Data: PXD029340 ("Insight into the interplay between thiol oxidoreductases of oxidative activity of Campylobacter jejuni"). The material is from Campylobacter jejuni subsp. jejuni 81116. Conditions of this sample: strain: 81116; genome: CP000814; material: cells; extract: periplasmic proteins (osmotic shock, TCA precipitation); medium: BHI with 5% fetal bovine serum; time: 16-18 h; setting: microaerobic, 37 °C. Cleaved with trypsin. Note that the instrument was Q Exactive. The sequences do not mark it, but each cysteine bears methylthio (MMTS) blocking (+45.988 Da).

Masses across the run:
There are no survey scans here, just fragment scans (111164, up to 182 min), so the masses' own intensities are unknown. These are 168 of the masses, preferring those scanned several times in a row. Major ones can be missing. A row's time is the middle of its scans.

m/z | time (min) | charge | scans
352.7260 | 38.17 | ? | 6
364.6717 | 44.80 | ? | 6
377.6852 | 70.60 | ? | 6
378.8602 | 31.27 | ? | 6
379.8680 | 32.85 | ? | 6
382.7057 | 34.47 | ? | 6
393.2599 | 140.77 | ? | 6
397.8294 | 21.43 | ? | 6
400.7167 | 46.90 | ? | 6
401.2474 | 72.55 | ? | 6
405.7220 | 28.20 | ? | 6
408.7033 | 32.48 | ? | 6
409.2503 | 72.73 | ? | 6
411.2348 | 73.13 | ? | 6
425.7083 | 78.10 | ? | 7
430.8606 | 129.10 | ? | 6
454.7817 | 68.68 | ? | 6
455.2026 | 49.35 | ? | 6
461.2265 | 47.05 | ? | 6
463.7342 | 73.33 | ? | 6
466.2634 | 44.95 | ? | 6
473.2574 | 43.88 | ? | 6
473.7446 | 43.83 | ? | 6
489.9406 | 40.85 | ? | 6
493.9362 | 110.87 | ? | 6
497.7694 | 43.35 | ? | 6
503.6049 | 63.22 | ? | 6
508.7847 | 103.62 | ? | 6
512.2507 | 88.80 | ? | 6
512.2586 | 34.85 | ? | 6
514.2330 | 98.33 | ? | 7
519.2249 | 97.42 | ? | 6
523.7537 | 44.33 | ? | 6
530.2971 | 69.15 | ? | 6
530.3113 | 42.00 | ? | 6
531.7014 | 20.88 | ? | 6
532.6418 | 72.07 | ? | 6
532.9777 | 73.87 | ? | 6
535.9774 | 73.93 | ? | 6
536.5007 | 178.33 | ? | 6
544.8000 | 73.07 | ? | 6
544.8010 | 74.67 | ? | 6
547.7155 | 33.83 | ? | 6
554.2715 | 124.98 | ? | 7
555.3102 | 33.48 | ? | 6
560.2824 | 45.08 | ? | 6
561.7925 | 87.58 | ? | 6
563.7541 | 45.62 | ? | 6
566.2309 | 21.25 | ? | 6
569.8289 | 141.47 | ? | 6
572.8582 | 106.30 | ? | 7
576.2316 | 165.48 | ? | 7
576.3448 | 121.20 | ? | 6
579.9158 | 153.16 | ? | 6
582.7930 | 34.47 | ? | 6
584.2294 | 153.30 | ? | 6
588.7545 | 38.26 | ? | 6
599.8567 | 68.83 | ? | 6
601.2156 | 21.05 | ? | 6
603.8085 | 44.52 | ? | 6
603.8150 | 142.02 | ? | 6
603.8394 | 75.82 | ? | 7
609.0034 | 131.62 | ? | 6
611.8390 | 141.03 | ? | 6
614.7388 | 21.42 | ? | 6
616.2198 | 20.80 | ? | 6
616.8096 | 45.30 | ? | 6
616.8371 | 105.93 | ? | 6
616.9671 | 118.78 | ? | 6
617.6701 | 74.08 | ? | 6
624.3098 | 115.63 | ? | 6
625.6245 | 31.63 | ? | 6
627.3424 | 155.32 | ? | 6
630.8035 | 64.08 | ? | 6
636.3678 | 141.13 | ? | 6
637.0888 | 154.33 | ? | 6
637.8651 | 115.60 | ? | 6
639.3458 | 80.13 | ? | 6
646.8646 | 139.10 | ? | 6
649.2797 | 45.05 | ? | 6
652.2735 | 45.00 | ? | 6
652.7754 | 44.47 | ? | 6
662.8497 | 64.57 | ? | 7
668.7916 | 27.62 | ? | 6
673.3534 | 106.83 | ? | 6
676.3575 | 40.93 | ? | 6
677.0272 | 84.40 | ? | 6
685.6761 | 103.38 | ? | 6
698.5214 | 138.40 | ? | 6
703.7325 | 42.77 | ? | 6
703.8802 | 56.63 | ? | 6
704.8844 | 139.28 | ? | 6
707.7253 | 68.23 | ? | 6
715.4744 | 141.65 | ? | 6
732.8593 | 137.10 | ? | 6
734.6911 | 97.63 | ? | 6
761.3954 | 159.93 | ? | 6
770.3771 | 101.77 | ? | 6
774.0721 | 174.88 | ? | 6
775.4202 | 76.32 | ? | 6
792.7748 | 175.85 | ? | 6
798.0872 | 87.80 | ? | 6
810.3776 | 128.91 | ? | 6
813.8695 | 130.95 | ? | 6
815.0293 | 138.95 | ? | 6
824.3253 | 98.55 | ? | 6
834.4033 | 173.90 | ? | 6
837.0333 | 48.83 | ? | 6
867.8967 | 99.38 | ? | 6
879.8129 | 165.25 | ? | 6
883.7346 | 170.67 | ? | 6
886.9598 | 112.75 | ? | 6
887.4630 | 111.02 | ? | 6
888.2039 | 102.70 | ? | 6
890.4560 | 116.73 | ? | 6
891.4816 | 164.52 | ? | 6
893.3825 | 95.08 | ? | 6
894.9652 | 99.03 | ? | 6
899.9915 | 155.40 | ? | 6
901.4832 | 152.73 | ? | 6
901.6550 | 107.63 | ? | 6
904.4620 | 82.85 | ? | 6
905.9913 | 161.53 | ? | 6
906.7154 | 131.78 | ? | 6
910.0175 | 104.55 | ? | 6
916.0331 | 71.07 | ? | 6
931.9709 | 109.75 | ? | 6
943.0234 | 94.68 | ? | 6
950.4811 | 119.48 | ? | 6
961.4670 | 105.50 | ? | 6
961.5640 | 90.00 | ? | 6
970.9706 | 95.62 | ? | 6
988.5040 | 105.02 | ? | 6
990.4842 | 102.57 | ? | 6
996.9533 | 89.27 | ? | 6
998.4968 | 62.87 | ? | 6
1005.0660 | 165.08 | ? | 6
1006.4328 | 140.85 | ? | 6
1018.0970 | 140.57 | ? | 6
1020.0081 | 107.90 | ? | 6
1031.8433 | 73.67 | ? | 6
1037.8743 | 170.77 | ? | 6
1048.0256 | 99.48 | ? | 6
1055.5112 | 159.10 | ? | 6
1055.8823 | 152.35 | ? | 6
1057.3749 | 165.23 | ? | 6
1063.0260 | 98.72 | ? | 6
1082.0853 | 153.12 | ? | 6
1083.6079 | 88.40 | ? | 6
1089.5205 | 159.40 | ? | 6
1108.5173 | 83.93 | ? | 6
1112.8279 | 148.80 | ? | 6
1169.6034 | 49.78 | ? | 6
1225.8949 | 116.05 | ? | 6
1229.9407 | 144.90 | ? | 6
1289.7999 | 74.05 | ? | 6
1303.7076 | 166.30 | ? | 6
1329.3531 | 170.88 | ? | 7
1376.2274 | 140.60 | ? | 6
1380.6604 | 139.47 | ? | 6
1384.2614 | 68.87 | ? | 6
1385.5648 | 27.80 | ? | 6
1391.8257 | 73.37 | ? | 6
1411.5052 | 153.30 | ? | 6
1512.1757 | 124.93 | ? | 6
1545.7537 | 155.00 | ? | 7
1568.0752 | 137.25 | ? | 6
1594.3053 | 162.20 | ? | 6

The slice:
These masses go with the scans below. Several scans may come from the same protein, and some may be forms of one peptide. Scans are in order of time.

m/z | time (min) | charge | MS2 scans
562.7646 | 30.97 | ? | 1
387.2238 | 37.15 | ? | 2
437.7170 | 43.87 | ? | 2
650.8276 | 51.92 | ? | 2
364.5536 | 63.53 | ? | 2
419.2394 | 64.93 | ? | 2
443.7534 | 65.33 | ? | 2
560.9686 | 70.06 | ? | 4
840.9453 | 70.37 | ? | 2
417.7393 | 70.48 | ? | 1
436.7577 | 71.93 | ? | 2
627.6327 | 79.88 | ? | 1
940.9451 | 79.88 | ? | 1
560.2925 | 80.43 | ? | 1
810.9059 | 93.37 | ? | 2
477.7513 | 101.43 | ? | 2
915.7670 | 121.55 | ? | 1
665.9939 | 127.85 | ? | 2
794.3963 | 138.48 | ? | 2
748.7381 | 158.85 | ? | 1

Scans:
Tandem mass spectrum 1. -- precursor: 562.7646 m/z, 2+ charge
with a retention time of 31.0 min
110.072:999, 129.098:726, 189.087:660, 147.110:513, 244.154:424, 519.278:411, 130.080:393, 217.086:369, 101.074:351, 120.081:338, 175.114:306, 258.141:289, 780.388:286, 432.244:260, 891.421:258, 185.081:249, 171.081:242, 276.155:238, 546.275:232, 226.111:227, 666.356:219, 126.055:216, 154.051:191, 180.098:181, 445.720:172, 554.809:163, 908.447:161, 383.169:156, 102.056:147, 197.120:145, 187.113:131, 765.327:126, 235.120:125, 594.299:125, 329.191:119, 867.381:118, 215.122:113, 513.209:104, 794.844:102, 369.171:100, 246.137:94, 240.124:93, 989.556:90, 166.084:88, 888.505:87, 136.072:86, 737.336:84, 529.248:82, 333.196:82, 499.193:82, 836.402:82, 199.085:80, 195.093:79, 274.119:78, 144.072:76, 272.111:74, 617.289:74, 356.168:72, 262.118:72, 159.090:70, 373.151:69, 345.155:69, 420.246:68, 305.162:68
Fragment assignments: imm E (102.056) | imm F (120.081) | y1 (147.110) | a2 (189.087) | b2 (217.086) | y2-H2O (258.141) | y2 (276.155) | y4 (432.244) | y8-H2O^2 (445.720) | y5 (519.278) | y7 (780.388) | y8-NH3 (891.421) | y8 (908.447)
Peptide call: SEQNFSGVEK (99%)
From: HugZ family heme oxygenase (hugZ, A0A626TNT1)

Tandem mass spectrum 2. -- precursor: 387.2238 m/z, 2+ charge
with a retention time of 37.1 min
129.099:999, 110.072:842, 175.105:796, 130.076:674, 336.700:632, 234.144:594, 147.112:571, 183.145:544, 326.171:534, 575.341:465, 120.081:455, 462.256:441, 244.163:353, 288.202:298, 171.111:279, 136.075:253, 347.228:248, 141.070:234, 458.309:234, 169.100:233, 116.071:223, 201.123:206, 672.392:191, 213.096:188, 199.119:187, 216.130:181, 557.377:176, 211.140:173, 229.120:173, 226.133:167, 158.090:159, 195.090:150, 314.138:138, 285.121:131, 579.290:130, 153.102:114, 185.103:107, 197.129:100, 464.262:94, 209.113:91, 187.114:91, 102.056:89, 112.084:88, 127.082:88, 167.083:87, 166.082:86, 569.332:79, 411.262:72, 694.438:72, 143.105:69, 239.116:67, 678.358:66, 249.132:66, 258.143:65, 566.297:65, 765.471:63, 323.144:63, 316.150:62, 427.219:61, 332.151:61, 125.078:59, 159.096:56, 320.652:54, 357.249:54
Fragment assignments: y1 (147.112) | a2 (171.111) | y2 (234.144) | int. DIS (316.150) | int. PID (326.171) | y6^2 (336.700) | y3 (347.228) | b4 (427.219) | y4 (462.256) | y5 (575.341) | y6 (672.392)
Peptide call: TPIDISK (50%); else TPLDISK (50%)
From: MetQ/NlpA family ABC transporter substrate-binding protein (D0Y30_08430, A0A5T2BBG3)

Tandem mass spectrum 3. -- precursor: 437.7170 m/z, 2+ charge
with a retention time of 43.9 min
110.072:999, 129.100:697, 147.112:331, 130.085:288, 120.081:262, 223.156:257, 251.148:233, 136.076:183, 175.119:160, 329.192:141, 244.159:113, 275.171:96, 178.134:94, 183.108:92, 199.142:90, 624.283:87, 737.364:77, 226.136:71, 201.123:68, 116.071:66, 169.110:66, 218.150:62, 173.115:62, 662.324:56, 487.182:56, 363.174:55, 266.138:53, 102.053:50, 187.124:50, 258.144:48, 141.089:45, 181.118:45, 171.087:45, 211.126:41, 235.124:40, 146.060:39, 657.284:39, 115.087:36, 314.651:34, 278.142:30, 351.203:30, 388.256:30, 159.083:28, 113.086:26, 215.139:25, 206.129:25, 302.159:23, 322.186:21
Fragment assignments: imm H (110.072) | y1-NH3 (130.085) | y1 (147.112) | y2-NH3 (201.123) | y2 (218.150) | a2 (223.156) | b2 (251.148) | y3-NH3 (258.144) | y3 (275.171) | y4 (388.256) | b4 (487.182) | y6 (624.283) | b6 (657.284) | y7 (737.364)
Peptide call: HLCSLGAK (99%)
From: hydroxymethylpyrimidine kinase (thiD, A0AAX2LXA5)

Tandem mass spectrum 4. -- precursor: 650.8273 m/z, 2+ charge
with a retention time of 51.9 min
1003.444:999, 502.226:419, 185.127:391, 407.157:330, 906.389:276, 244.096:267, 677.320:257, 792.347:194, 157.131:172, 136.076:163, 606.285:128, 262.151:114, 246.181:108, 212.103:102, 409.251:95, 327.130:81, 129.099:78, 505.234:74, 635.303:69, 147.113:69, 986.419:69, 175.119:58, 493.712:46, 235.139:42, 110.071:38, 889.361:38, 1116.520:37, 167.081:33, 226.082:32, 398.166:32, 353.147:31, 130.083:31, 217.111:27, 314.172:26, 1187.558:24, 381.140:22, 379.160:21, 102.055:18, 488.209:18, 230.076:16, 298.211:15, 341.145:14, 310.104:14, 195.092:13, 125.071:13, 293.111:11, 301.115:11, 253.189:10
Fragment assignments: imm E (102.055) | a2 (157.131) | y1 (175.119) | b2 (185.127) | int. PN (212.103) | int. ND (230.076) | y2 (262.151) | b3 (298.211) | int. NDA (301.115) | int. PND (327.130) | int. PNDA (398.166) | y4-NH3 (488.209) | y9-NH3^2 (493.712) | y9^2 (502.226) | y4 (505.234) | y5 (606.285) | y6 (677.320) | y7 (792.347) | y8-NH3 (889.361) | y8 (906.389) | y9-NH3 (986.419) | y9 (1003.444) | y10 (1116.520) | y11 (1187.558)
Peptide call: IAIPNDATNESR (99%)
From: MetQ/NlpA family ABC transporter substrate-binding protein (D0Y30_08430, A0A5T2BBG3)

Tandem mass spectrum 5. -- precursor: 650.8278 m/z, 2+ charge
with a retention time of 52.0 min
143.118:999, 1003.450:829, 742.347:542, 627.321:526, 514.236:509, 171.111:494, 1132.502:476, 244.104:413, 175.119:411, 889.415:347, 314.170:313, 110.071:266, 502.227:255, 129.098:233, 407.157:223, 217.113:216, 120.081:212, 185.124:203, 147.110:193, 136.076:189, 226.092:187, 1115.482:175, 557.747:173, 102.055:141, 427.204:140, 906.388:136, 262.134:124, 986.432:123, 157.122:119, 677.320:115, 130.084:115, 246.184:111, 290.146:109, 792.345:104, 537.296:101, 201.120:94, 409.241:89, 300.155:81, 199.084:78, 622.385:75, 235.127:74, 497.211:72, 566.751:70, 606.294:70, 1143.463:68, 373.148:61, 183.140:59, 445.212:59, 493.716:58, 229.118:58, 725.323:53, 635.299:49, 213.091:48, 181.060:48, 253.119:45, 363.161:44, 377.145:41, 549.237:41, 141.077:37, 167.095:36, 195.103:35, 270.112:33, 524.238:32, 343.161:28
The same precursor as scan 4 and at about the same time. Shared peaks include that scan's y1, y5, y6, y7, y8, y9 and y9^2.
Fragment assignments: imm E (102.055) | y1 (175.119) | y9-NH3^2 (493.716) | y9^2 (502.227) | y5 (606.294) | y6 (677.320) | y7 (792.345) | y8 (906.388) | y9-NH3 (986.432) | y9 (1003.450)
Peptide call: IAIPNDATNESR (99%)
From: MetQ/NlpA family ABC transporter substrate-binding protein (D0Y30_08430, A0A5T2BBG3)
Looks chimeric with: AVENFDISHDR/2 at m/z 651.81, with b2 (171.111) | y2 (290.146) | b3 (300.155) | y3 (427.204) | y4 (514.236) | y5 (627.321) | y6 (742.347) | y7 (889.415) | y9 (1132.502)

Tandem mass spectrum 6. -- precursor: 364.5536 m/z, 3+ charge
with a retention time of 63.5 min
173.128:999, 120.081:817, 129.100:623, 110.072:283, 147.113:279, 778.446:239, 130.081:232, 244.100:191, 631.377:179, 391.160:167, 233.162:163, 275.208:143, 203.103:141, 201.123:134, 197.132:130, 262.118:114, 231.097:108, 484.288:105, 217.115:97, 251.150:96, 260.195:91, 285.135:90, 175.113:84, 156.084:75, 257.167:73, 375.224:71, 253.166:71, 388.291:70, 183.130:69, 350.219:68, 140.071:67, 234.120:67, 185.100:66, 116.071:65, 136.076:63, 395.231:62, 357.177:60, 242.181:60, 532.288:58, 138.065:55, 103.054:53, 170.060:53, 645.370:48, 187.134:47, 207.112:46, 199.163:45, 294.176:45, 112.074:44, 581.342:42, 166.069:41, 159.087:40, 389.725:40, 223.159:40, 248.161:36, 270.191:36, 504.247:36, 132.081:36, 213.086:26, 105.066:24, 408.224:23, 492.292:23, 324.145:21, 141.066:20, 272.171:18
Fragment assignments: imm F (120.081) | y1-H2O (129.100) | y1 (147.113) | a2 (173.128) | b2 (201.123) | y2 (275.208) | int. NEI (357.177) | y3 (388.291) | y6^2 (389.725) | int. FNE (391.160) | int. IFNE (504.247) | y5 (631.377) | y6 (778.446)
Peptide call: SIIFNEIKK (85%); else anything else (15%)
From: Arginine--tRNA ligase (argS, A8FMN1)

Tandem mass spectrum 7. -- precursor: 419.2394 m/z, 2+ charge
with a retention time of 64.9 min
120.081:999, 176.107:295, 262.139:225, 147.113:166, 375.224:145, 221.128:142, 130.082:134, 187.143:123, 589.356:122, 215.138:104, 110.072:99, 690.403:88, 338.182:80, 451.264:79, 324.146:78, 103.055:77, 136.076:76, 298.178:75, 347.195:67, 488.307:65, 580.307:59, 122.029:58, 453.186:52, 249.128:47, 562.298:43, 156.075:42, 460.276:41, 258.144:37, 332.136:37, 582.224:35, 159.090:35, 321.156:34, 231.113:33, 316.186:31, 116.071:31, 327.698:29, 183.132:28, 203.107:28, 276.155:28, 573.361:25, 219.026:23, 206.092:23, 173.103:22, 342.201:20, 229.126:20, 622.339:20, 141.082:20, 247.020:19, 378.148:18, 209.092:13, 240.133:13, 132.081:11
Fragment assignments: imm F (120.081) | y1 (147.113) | int. TL-CO (187.143) | int. TL (215.138) | a2 (221.128) | b2-H2O (231.113) | y2 (262.139) | int. TTL-H2O (298.178) | int. TTL (316.186) | int. LLD (342.201) | y3 (375.224) | y4 (488.307) | y5 (589.356) | y6 (690.403)
Peptide call: FTTLLDK (99%)
From: Protein-methionine-sulfoxide reductase catalytic subunit MsrP (msrP, Q9PIC3)

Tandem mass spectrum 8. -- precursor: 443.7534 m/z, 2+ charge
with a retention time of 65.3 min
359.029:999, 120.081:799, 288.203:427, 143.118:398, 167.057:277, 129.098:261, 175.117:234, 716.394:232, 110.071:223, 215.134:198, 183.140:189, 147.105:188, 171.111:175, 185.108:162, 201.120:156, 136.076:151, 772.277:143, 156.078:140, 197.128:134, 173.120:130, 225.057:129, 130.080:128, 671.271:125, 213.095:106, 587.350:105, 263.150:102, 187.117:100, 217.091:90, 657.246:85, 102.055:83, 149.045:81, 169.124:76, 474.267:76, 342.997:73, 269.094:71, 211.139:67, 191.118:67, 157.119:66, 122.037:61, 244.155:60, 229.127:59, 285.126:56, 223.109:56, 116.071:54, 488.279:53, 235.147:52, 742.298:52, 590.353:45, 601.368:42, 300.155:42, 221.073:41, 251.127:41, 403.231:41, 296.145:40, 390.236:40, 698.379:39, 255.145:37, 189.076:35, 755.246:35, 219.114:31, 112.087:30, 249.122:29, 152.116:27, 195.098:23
Fragment assignments: imm E (102.055) | imm R-NH3 (112.087) | a2 (143.118) | b2 (171.111) | y1 (175.117) | y4-NH3^2 (229.127) | y2 (288.203) | b3 (300.155) | y3 (403.231) | y4 (474.267) | y5 (587.350) | y6-H2O (698.379) | y6 (716.394)
Peptide call: AVELADLR (99%)
From: Cell division protein FtsA (ftsA, Q0PAI4)

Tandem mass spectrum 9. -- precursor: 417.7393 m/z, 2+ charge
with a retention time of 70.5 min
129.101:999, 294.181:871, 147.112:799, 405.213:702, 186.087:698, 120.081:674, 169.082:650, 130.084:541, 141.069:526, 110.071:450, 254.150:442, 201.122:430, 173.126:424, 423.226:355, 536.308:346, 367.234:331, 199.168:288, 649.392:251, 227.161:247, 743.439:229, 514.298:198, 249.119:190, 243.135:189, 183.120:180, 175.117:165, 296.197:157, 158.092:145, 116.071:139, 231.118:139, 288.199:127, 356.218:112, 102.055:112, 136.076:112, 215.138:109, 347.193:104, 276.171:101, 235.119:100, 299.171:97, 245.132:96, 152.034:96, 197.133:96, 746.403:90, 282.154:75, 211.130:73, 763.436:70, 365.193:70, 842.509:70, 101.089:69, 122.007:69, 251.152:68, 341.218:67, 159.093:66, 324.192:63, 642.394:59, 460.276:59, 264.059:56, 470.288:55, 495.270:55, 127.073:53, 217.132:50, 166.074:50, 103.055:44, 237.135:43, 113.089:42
Fragment assignments: imm E (102.055) | imm F (120.081) | y1-H2O (129.101) | y1-NH3 (130.084) | y1 (147.112) | a2 (158.092) | b2 (186.087) | y2-H2O (276.171) | y2 (294.181) | b3 (299.171) | int. NLI (341.218) | int. LIE (356.218) | y3-H2O (405.213) | y3 (423.226) | y4 (536.308) | y5 (649.392) | y6-NH3 (746.403) | y6 (763.436)
Peptide call: ANLIEFK (95%)
From: MetQ/NlpA family ABC transporter substrate-binding protein (D0Y30_08430, A0A5T2BBG3)

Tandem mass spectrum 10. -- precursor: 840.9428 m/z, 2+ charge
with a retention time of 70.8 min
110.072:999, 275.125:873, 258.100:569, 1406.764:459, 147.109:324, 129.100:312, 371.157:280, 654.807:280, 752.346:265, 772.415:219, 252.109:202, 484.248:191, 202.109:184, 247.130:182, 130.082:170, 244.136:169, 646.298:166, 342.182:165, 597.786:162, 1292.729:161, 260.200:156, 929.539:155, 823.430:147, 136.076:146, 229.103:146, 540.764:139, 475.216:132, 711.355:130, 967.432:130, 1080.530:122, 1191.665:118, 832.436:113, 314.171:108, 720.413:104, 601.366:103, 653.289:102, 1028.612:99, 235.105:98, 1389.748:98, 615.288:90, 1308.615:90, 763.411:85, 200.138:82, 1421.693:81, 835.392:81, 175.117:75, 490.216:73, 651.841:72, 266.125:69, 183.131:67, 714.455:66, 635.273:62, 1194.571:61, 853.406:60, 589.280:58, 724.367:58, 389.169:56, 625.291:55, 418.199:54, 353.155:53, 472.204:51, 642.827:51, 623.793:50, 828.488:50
Fragment assignments: imm H (110.072) | imm Y (136.076) | a2 (247.130) | int. HN (252.109) | y2 (260.200) | b2 (275.125) | int. HNT (353.155) | b3-H2O (371.157) | b3 (389.169) | b7-H2O^2 (418.199) | b4-H2O (472.204) | b8-H2O^2 (475.216) | b4 (490.216) | b9^2 (540.764) | b10-NH3^2 (589.280) | b10^2 (597.786) | y5 (601.366) | b5-H2O (635.273) | b11-NH3^2 (646.298) | b5 (653.289) | b11^2 (654.807) | b12^2 (711.355) | y6 (714.455) | b6 (752.346) | y13-H2O^2 (763.411) | y13^2 (772.415) | y7 (828.488) | precursor-NH3^2 (832.436) | b7-H2O (835.392) | b7 (853.406) | y8 (929.539) | b8 (967.432) | y9 (1028.612) | b9 (1080.530) | y10 (1191.665) | b10 (1194.571) | y11 (1292.729) | b11 (1308.615) | y12-NH3 (1389.748) | y12 (1406.764) | b12 (1421.693)
Peptide call: HHNTYVTNLNNLIK (99%)
From: Superoxide dismutase [Fe] (sodB, Q0PBW9)

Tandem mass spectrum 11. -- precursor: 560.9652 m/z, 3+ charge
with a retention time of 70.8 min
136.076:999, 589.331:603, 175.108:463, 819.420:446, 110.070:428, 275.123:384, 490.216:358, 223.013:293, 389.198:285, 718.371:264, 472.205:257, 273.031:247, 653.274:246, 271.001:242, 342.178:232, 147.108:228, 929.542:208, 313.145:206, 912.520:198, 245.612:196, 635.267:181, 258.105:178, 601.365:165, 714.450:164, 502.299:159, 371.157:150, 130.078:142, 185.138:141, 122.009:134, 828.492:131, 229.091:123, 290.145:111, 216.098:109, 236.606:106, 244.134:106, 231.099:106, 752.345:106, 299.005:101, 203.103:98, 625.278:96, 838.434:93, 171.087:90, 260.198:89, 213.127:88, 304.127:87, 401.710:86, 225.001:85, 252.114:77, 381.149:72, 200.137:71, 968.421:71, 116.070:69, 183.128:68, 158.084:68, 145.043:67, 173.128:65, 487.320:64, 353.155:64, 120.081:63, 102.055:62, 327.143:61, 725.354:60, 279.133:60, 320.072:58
Same neutral mass as scan 10, at another charge and at about the same time. Recurring here: that scan's b4, b5, b6, y2, y5, y6, y7 and y8.
Fragment assignments: imm H (110.070) | imm Y (136.076) | int. NT (216.098) | int. NN (229.091) | b4-H2O^2 (236.606) | b4^2 (245.612) | y2 (260.198) | b2 (275.123) | b5^2 (327.143) | int. NLN (342.178) | int. HNT (353.155) | b3-H2O (371.157) | b4-H2O (472.205) | y4 (487.320) | b4 (490.216) | y5 (601.365) | a5 (625.278) | b5-H2O (635.267) | b5 (653.274) | y6 (714.450) | b6 (752.345) | y7 (828.492) | y8-NH3 (912.520) | y8 (929.542)
Peptide call: HHNTYVTNLNNLIK (99%)
From: Superoxide dismutase [Fe] (sodB, Q0PBW9)

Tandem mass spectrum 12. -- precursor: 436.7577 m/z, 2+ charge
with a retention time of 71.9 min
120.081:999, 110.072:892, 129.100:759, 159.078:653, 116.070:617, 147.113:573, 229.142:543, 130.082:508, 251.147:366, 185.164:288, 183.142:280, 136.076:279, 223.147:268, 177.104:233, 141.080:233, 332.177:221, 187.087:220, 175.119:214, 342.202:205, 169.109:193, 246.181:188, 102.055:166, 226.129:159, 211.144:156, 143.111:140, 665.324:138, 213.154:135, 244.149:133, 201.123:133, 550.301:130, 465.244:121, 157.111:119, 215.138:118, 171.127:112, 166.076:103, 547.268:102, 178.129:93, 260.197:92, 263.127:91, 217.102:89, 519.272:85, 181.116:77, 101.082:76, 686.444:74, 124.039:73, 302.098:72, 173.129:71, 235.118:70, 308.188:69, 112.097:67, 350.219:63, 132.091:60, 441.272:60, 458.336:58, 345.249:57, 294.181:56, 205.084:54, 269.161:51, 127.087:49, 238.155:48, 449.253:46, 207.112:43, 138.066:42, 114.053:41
Fragment assignments: y1 (147.113) | a2 (159.078) | y2 (246.181) | b3 (302.098) | y3 (345.249) | y4 (458.336) | y6 (686.444)
Peptide call: DADLLVVK (90%)
From: NADH-quinone oxidoreductase subunit I (nuoI, A8FNM9)

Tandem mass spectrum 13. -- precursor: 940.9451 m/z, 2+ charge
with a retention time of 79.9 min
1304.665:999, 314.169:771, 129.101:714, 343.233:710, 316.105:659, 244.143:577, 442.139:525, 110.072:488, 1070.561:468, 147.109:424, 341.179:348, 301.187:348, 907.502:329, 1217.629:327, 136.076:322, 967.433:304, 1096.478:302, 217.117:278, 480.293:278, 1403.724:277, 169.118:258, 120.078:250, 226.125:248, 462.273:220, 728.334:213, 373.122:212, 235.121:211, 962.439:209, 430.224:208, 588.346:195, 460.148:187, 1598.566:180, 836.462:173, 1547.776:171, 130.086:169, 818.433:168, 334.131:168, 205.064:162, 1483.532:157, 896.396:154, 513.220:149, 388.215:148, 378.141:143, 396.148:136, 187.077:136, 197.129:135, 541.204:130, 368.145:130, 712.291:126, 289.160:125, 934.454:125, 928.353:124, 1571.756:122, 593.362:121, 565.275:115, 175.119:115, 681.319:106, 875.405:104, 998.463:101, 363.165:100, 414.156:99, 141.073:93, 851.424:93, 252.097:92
Fragment assignments: imm H (110.072) | imm F (120.078) | y1-H2O (129.101) | y1-NH3 (130.086) | imm Y (136.076) | y3 (343.233) | b4-H2O (373.122) | b5-H2O (460.148) | y4 (480.293) | y7 (836.462) | y8 (907.502) | y9 (1070.561) | y10 (1217.629) | y11 (1304.665) | y12 (1403.724) | y14 (1547.776)
Peptide call: EGM(ox)GSVSFYANELHPVK (99%)
From: Superoxide dismutase [Fe] (sodB, Q0PBW9)

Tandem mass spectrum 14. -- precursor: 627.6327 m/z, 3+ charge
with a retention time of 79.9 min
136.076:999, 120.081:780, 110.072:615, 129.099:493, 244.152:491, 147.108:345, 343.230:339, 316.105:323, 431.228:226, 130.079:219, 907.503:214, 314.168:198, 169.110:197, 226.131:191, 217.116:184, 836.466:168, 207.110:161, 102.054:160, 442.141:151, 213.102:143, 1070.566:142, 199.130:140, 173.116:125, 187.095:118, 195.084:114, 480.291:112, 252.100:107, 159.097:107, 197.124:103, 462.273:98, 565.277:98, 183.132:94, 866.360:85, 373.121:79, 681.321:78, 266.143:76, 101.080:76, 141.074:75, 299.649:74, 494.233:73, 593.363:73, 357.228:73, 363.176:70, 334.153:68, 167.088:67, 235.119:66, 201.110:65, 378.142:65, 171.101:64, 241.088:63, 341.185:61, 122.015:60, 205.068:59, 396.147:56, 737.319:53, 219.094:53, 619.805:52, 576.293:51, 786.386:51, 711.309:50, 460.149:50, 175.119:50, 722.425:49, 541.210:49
Same neutral mass as scan 13, in a different charge state and at about the same time. The peaks in common include scan 13's y3, y4, y7, y8 and y9.
Fragment assignments: a1 (102.054) | imm H (110.072) | imm F (120.081) | imm Y (136.076) | y3 (343.230) | b4-H2O (373.121) | b5-H2O (460.149) | y4 (480.291) | y6 (722.425) | y7 (836.466) | y8 (907.503) | y9 (1070.566)
Peptide call: EGM(ox)GSVSFYANELHPVK (90%)
From: Superoxide dismutase [Fe] (sodB, Q0PBW9)

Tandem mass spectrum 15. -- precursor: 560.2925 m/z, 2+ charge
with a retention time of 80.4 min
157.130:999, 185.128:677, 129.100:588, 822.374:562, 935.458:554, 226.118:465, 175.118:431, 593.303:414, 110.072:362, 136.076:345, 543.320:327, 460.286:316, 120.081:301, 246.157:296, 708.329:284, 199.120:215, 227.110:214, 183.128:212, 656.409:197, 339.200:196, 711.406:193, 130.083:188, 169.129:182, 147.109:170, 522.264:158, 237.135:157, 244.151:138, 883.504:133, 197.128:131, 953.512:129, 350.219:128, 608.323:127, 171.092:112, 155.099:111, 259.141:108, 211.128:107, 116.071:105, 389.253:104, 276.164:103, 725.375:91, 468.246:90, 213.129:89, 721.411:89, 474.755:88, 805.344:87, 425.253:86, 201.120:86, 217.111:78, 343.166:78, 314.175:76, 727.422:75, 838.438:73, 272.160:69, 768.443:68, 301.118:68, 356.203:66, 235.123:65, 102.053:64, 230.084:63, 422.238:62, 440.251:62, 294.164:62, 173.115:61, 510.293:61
Fragment assignments: imm F (120.081) | y1 (175.118) | b2 (185.128) | y2 (246.157) | y4 (522.264) | y5 (593.303) | y6 (708.329) | y7-NH3 (805.344) | y7 (822.374) | y8 (935.458)
Peptide call: AILNDAFEAR (99%)
From: Arginine--tRNA ligase (argS, A8FMN1)

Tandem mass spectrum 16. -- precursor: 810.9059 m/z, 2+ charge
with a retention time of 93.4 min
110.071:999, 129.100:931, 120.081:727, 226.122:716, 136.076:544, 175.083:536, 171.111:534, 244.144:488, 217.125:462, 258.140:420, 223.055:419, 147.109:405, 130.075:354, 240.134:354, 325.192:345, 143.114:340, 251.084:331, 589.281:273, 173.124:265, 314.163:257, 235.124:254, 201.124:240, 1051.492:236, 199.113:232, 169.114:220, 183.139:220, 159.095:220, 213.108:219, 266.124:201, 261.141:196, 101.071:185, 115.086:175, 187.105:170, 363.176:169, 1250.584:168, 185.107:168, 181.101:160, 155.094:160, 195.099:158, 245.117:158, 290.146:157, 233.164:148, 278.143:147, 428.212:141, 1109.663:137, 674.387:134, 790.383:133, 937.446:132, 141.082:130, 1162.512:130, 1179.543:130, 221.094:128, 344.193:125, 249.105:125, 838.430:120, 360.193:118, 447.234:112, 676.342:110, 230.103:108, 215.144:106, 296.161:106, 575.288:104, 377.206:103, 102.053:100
Fragment assignments: imm Q (101.071) | imm F (120.081) | a2 (143.114) | y1 (147.109) | b2 (171.111) | b3-H2O (240.134) | b3 (258.140) | y3 (447.234) | y4 (575.288) | y5 (676.342) | y6 (790.383) | y7 (937.446) | y8 (1051.492) | y9-NH3 (1162.512) | y9 (1179.543) | y10 (1250.584)
Peptide call: AVSLAQNFNTQNWK (99%)
From: Protein-methionine-sulfoxide reductase catalytic subunit MsrP (msrP, Q9PIC3)

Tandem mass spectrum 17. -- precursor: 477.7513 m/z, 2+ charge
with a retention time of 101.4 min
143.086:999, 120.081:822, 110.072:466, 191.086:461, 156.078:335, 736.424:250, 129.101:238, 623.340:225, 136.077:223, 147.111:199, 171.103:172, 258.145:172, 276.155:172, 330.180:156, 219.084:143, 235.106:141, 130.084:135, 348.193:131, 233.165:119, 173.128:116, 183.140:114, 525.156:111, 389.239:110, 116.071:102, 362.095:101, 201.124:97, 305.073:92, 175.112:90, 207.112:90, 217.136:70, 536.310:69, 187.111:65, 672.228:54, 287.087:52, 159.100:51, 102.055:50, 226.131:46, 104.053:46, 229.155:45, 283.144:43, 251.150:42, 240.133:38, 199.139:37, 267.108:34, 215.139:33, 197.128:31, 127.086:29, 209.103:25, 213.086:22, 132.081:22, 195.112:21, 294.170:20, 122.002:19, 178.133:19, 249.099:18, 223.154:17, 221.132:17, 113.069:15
Fragment assignments: imm E (102.055) | imm M (104.053) | imm F (120.081) | y1-H2O (129.101) | y1-NH3 (130.084) | y1 (147.111) | a2 (191.086) | y2-H2O (258.145) | y2 (276.155) | int. ISF-H2O (330.180) | int. ISF (348.193) | y3 (389.239) | y4 (536.310) | y5 (623.340) | y6 (736.424)
Peptide call: SMISFLEK (99%)
From: 3-methyl-2-oxobutanoate hydroxymethyltransferase (panB, A8FK87)

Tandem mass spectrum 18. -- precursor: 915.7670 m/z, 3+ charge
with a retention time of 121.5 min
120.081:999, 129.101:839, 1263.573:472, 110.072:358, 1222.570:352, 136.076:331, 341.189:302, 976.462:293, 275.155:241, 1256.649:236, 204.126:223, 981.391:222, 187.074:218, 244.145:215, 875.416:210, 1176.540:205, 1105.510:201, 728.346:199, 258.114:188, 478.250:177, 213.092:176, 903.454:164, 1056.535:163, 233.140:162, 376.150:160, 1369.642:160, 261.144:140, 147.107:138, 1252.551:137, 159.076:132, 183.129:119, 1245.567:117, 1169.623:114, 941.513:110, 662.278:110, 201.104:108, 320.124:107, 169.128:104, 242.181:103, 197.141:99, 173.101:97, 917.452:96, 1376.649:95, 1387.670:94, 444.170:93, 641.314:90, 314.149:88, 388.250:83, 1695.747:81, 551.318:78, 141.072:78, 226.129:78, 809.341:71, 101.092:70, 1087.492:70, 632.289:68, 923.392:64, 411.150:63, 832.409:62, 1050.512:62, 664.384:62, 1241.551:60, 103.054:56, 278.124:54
Fragment assignments: imm H (110.072) | imm F (120.081) | y1-H2O (129.101) | imm Y (136.076) | int. SA (159.076) | int. FGD (320.124) | y3 (341.189) | int. PYD (376.150) | y4 (478.250) | y11^2 (632.289) | y5 (641.314) | int. PYDTNA (662.278) | y6 (728.346) | b7 (832.409) | y7 (875.416) | b8 (903.454) | y8 (976.462) | b9 (1050.512) | y9-H2O (1087.492) | y9 (1105.510) | y10 (1176.540) | b11 (1222.570) | y11-H2O (1245.567) | y22^2 (1252.551) | y11 (1263.573) | b12 (1369.642) | y12 (1376.649) | y15 (1695.747)
Peptide call: KLPYDTNAFGDFLSAETFSYHHGK (99%)
From: Superoxide dismutase [Fe] (sodB, Q0PBW9)
Looks chimeric with: GEADAMSLDGGYLYIAGK/2 at m/z 915.93, with b5 (444.170) | y5 (551.318) | y10 (1056.535) | y11 (1169.623) | y12 (1256.649)

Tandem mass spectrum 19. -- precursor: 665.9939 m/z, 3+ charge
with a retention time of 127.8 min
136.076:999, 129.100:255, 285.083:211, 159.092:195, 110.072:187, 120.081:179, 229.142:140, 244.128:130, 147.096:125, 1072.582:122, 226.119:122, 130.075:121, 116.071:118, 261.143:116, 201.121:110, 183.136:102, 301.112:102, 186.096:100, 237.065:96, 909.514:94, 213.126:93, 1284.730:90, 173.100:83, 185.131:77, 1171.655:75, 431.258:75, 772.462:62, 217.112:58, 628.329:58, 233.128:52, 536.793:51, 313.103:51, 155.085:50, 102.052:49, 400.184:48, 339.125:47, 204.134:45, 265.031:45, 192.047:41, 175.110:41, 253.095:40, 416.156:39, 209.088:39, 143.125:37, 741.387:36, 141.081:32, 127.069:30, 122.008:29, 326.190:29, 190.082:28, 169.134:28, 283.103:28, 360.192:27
Fragment assignments: imm H (110.072) | imm Y (136.076) | y2-NH3 (244.128) | int. DGQ (301.112) | int. DGQV (400.184) | int. YHD (416.156) | y4 (431.258) | y9^2 (536.793) | y7 (772.462) | y8 (909.514) | y9 (1072.582) | y10 (1171.655) | y11 (1284.730)
Peptide call: YCDGQVLVYHDLLGLNK (90%)
From: 3-methyl-2-oxobutanoate hydroxymethyltransferase (panB, A8FK87)

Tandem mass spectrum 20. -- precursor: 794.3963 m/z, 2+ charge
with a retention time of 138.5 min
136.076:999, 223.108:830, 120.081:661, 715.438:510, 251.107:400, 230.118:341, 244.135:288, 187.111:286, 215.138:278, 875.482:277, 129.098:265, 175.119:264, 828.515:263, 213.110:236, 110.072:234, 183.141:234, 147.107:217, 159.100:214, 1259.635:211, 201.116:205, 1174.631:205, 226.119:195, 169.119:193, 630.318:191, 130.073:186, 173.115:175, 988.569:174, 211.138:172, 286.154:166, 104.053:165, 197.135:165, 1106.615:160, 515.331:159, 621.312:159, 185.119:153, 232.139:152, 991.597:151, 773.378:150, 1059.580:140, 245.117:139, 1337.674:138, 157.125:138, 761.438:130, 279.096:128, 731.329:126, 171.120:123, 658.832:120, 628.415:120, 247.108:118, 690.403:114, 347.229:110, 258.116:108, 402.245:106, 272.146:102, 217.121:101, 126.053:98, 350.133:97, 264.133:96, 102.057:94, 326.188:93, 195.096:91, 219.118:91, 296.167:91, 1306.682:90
Fragment assignments: imm Y (136.076) | a2 (223.108) | b2 (251.107) | y3 (347.229) | int. YDA (350.133) | y6 (690.403) | y7 (761.438) | y8 (875.482) | y9 (988.569) | y11 (1174.631)
Peptide call: SYYDALNATLESLK (99%)
From: Arginine--tRNA ligase (argS, A8FMN1)

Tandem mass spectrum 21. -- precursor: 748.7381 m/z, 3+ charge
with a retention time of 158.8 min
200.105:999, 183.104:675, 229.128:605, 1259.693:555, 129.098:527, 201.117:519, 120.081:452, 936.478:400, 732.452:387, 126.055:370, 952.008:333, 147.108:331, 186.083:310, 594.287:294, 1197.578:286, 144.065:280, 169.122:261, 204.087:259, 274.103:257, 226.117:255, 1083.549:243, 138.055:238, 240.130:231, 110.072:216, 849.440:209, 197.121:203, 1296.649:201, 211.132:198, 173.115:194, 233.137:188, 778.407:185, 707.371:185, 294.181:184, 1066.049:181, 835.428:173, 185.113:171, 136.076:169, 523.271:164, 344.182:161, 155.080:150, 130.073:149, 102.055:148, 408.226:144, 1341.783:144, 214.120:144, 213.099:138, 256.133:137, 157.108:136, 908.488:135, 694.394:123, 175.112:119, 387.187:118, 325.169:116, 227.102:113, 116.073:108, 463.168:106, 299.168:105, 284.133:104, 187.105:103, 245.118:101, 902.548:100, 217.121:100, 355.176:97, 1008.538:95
Fragment assignments: imm E (102.055) | y12^2 (694.394) | y7 (835.428) | y16^2 (908.488) | b17^2 (936.478) | y17^2 (952.008) | y18^2 (1008.538) | y19^2 (1066.049) | y11 (1259.693)
Peptide call: IDISGEIEKPLTLSMEDILK (90%)
From: Protein-methionine-sulfoxide reductase catalytic subunit MsrP (msrP, Q9PIC3)
Looks chimeric with: AQVNFSAAIADNFK/2 at m/z 748.38, with y2 (294.181) | b3 (299.168) | y3 (408.226) | y5 (594.287) | y6 (707.371) | y7 (778.407) | y8 (849.440) | y10 (1083.549) | y12 (1296.649)

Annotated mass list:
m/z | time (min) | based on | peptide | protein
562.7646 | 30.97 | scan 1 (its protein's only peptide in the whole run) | SEQNFSGVEK | hugZ (rests on one peptide)
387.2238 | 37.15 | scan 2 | TPIDISK (I or L uncertain) | MetQ/NlpA family ABC transporter substrate-binding protein (A0A5T2BBG3)
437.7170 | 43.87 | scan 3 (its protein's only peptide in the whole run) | HLCSLGAK | thiD (rests on one peptide)
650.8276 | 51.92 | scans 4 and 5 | IAIPNDATNESR | MetQ/NlpA family ABC transporter substrate-binding protein (A0A5T2BBG3)
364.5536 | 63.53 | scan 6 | SIIFNEIKK | argS
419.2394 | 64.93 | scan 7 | FTTLLDK | msrP
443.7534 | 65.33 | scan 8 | AVELADLR | ftsA
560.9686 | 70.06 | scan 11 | HHNTYVTNLNNLIK | sodB
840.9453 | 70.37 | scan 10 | HHNTYVTNLNNLIK | sodB
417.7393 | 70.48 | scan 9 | ANLIEFK | MetQ/NlpA family ABC transporter substrate-binding protein (A0A5T2BBG3)
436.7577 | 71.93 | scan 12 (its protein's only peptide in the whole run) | DADLLVVK | nuoI (rests on one peptide)
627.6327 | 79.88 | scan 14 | EGM(ox)GSVSFYANELHPVK | sodB
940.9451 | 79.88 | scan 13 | EGM(ox)GSVSFYANELHPVK | sodB
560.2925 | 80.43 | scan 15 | AILNDAFEAR | argS
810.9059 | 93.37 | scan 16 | AVSLAQNFNTQNWK | msrP
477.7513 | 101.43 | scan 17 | SMISFLEK | panB
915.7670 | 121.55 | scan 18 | KLPYDTNAFGDFLSAETFSYHHGK | sodB
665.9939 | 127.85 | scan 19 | YCDGQVLVYHDLLGLNK | panB
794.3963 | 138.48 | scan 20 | SYYDALNATLESLK | argS
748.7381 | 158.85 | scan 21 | IDISGEIEKPLTLSMEDILK | msrP

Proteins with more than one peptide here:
- Scans 2, 4, 5 and 9: 3 peptides of MetQ/NlpA family ABC transporter substrate-binding protein (D0Y30_08430, A0A5T2BBG3). These scans cover residues 123-134, 142-148 and 155-161 of its 258 residues.
- Scans 6, 15 and 20: 3 peptides of Arginine--tRNA ligase (argS, A8FMN1). These scans cover residues 3-11, 244-257 and 459-468 of its 530 residues.
- Scans 7, 16 and 21: 3 peptides of Protein-methionine-sulfoxide reductase catalytic subunit MsrP (msrP, Q9PIC3). These scans cover residues 71-104 and 149-155 of its 297 residues.
- Scans 10, 11, 13, 14 and 18: 3 peptides of Superoxide dismutase [Fe] (sodB, Q0PBW9). These scans cover residues 6-43 and 204-220 of its 220 residues.
- Scans 17 and 19: 2 peptides of 3-methyl-2-oxobutanoate hydroxymethyltransferase (panB, A8FK87). These scans cover residues 4-11 and 208-224 of its 274 residues.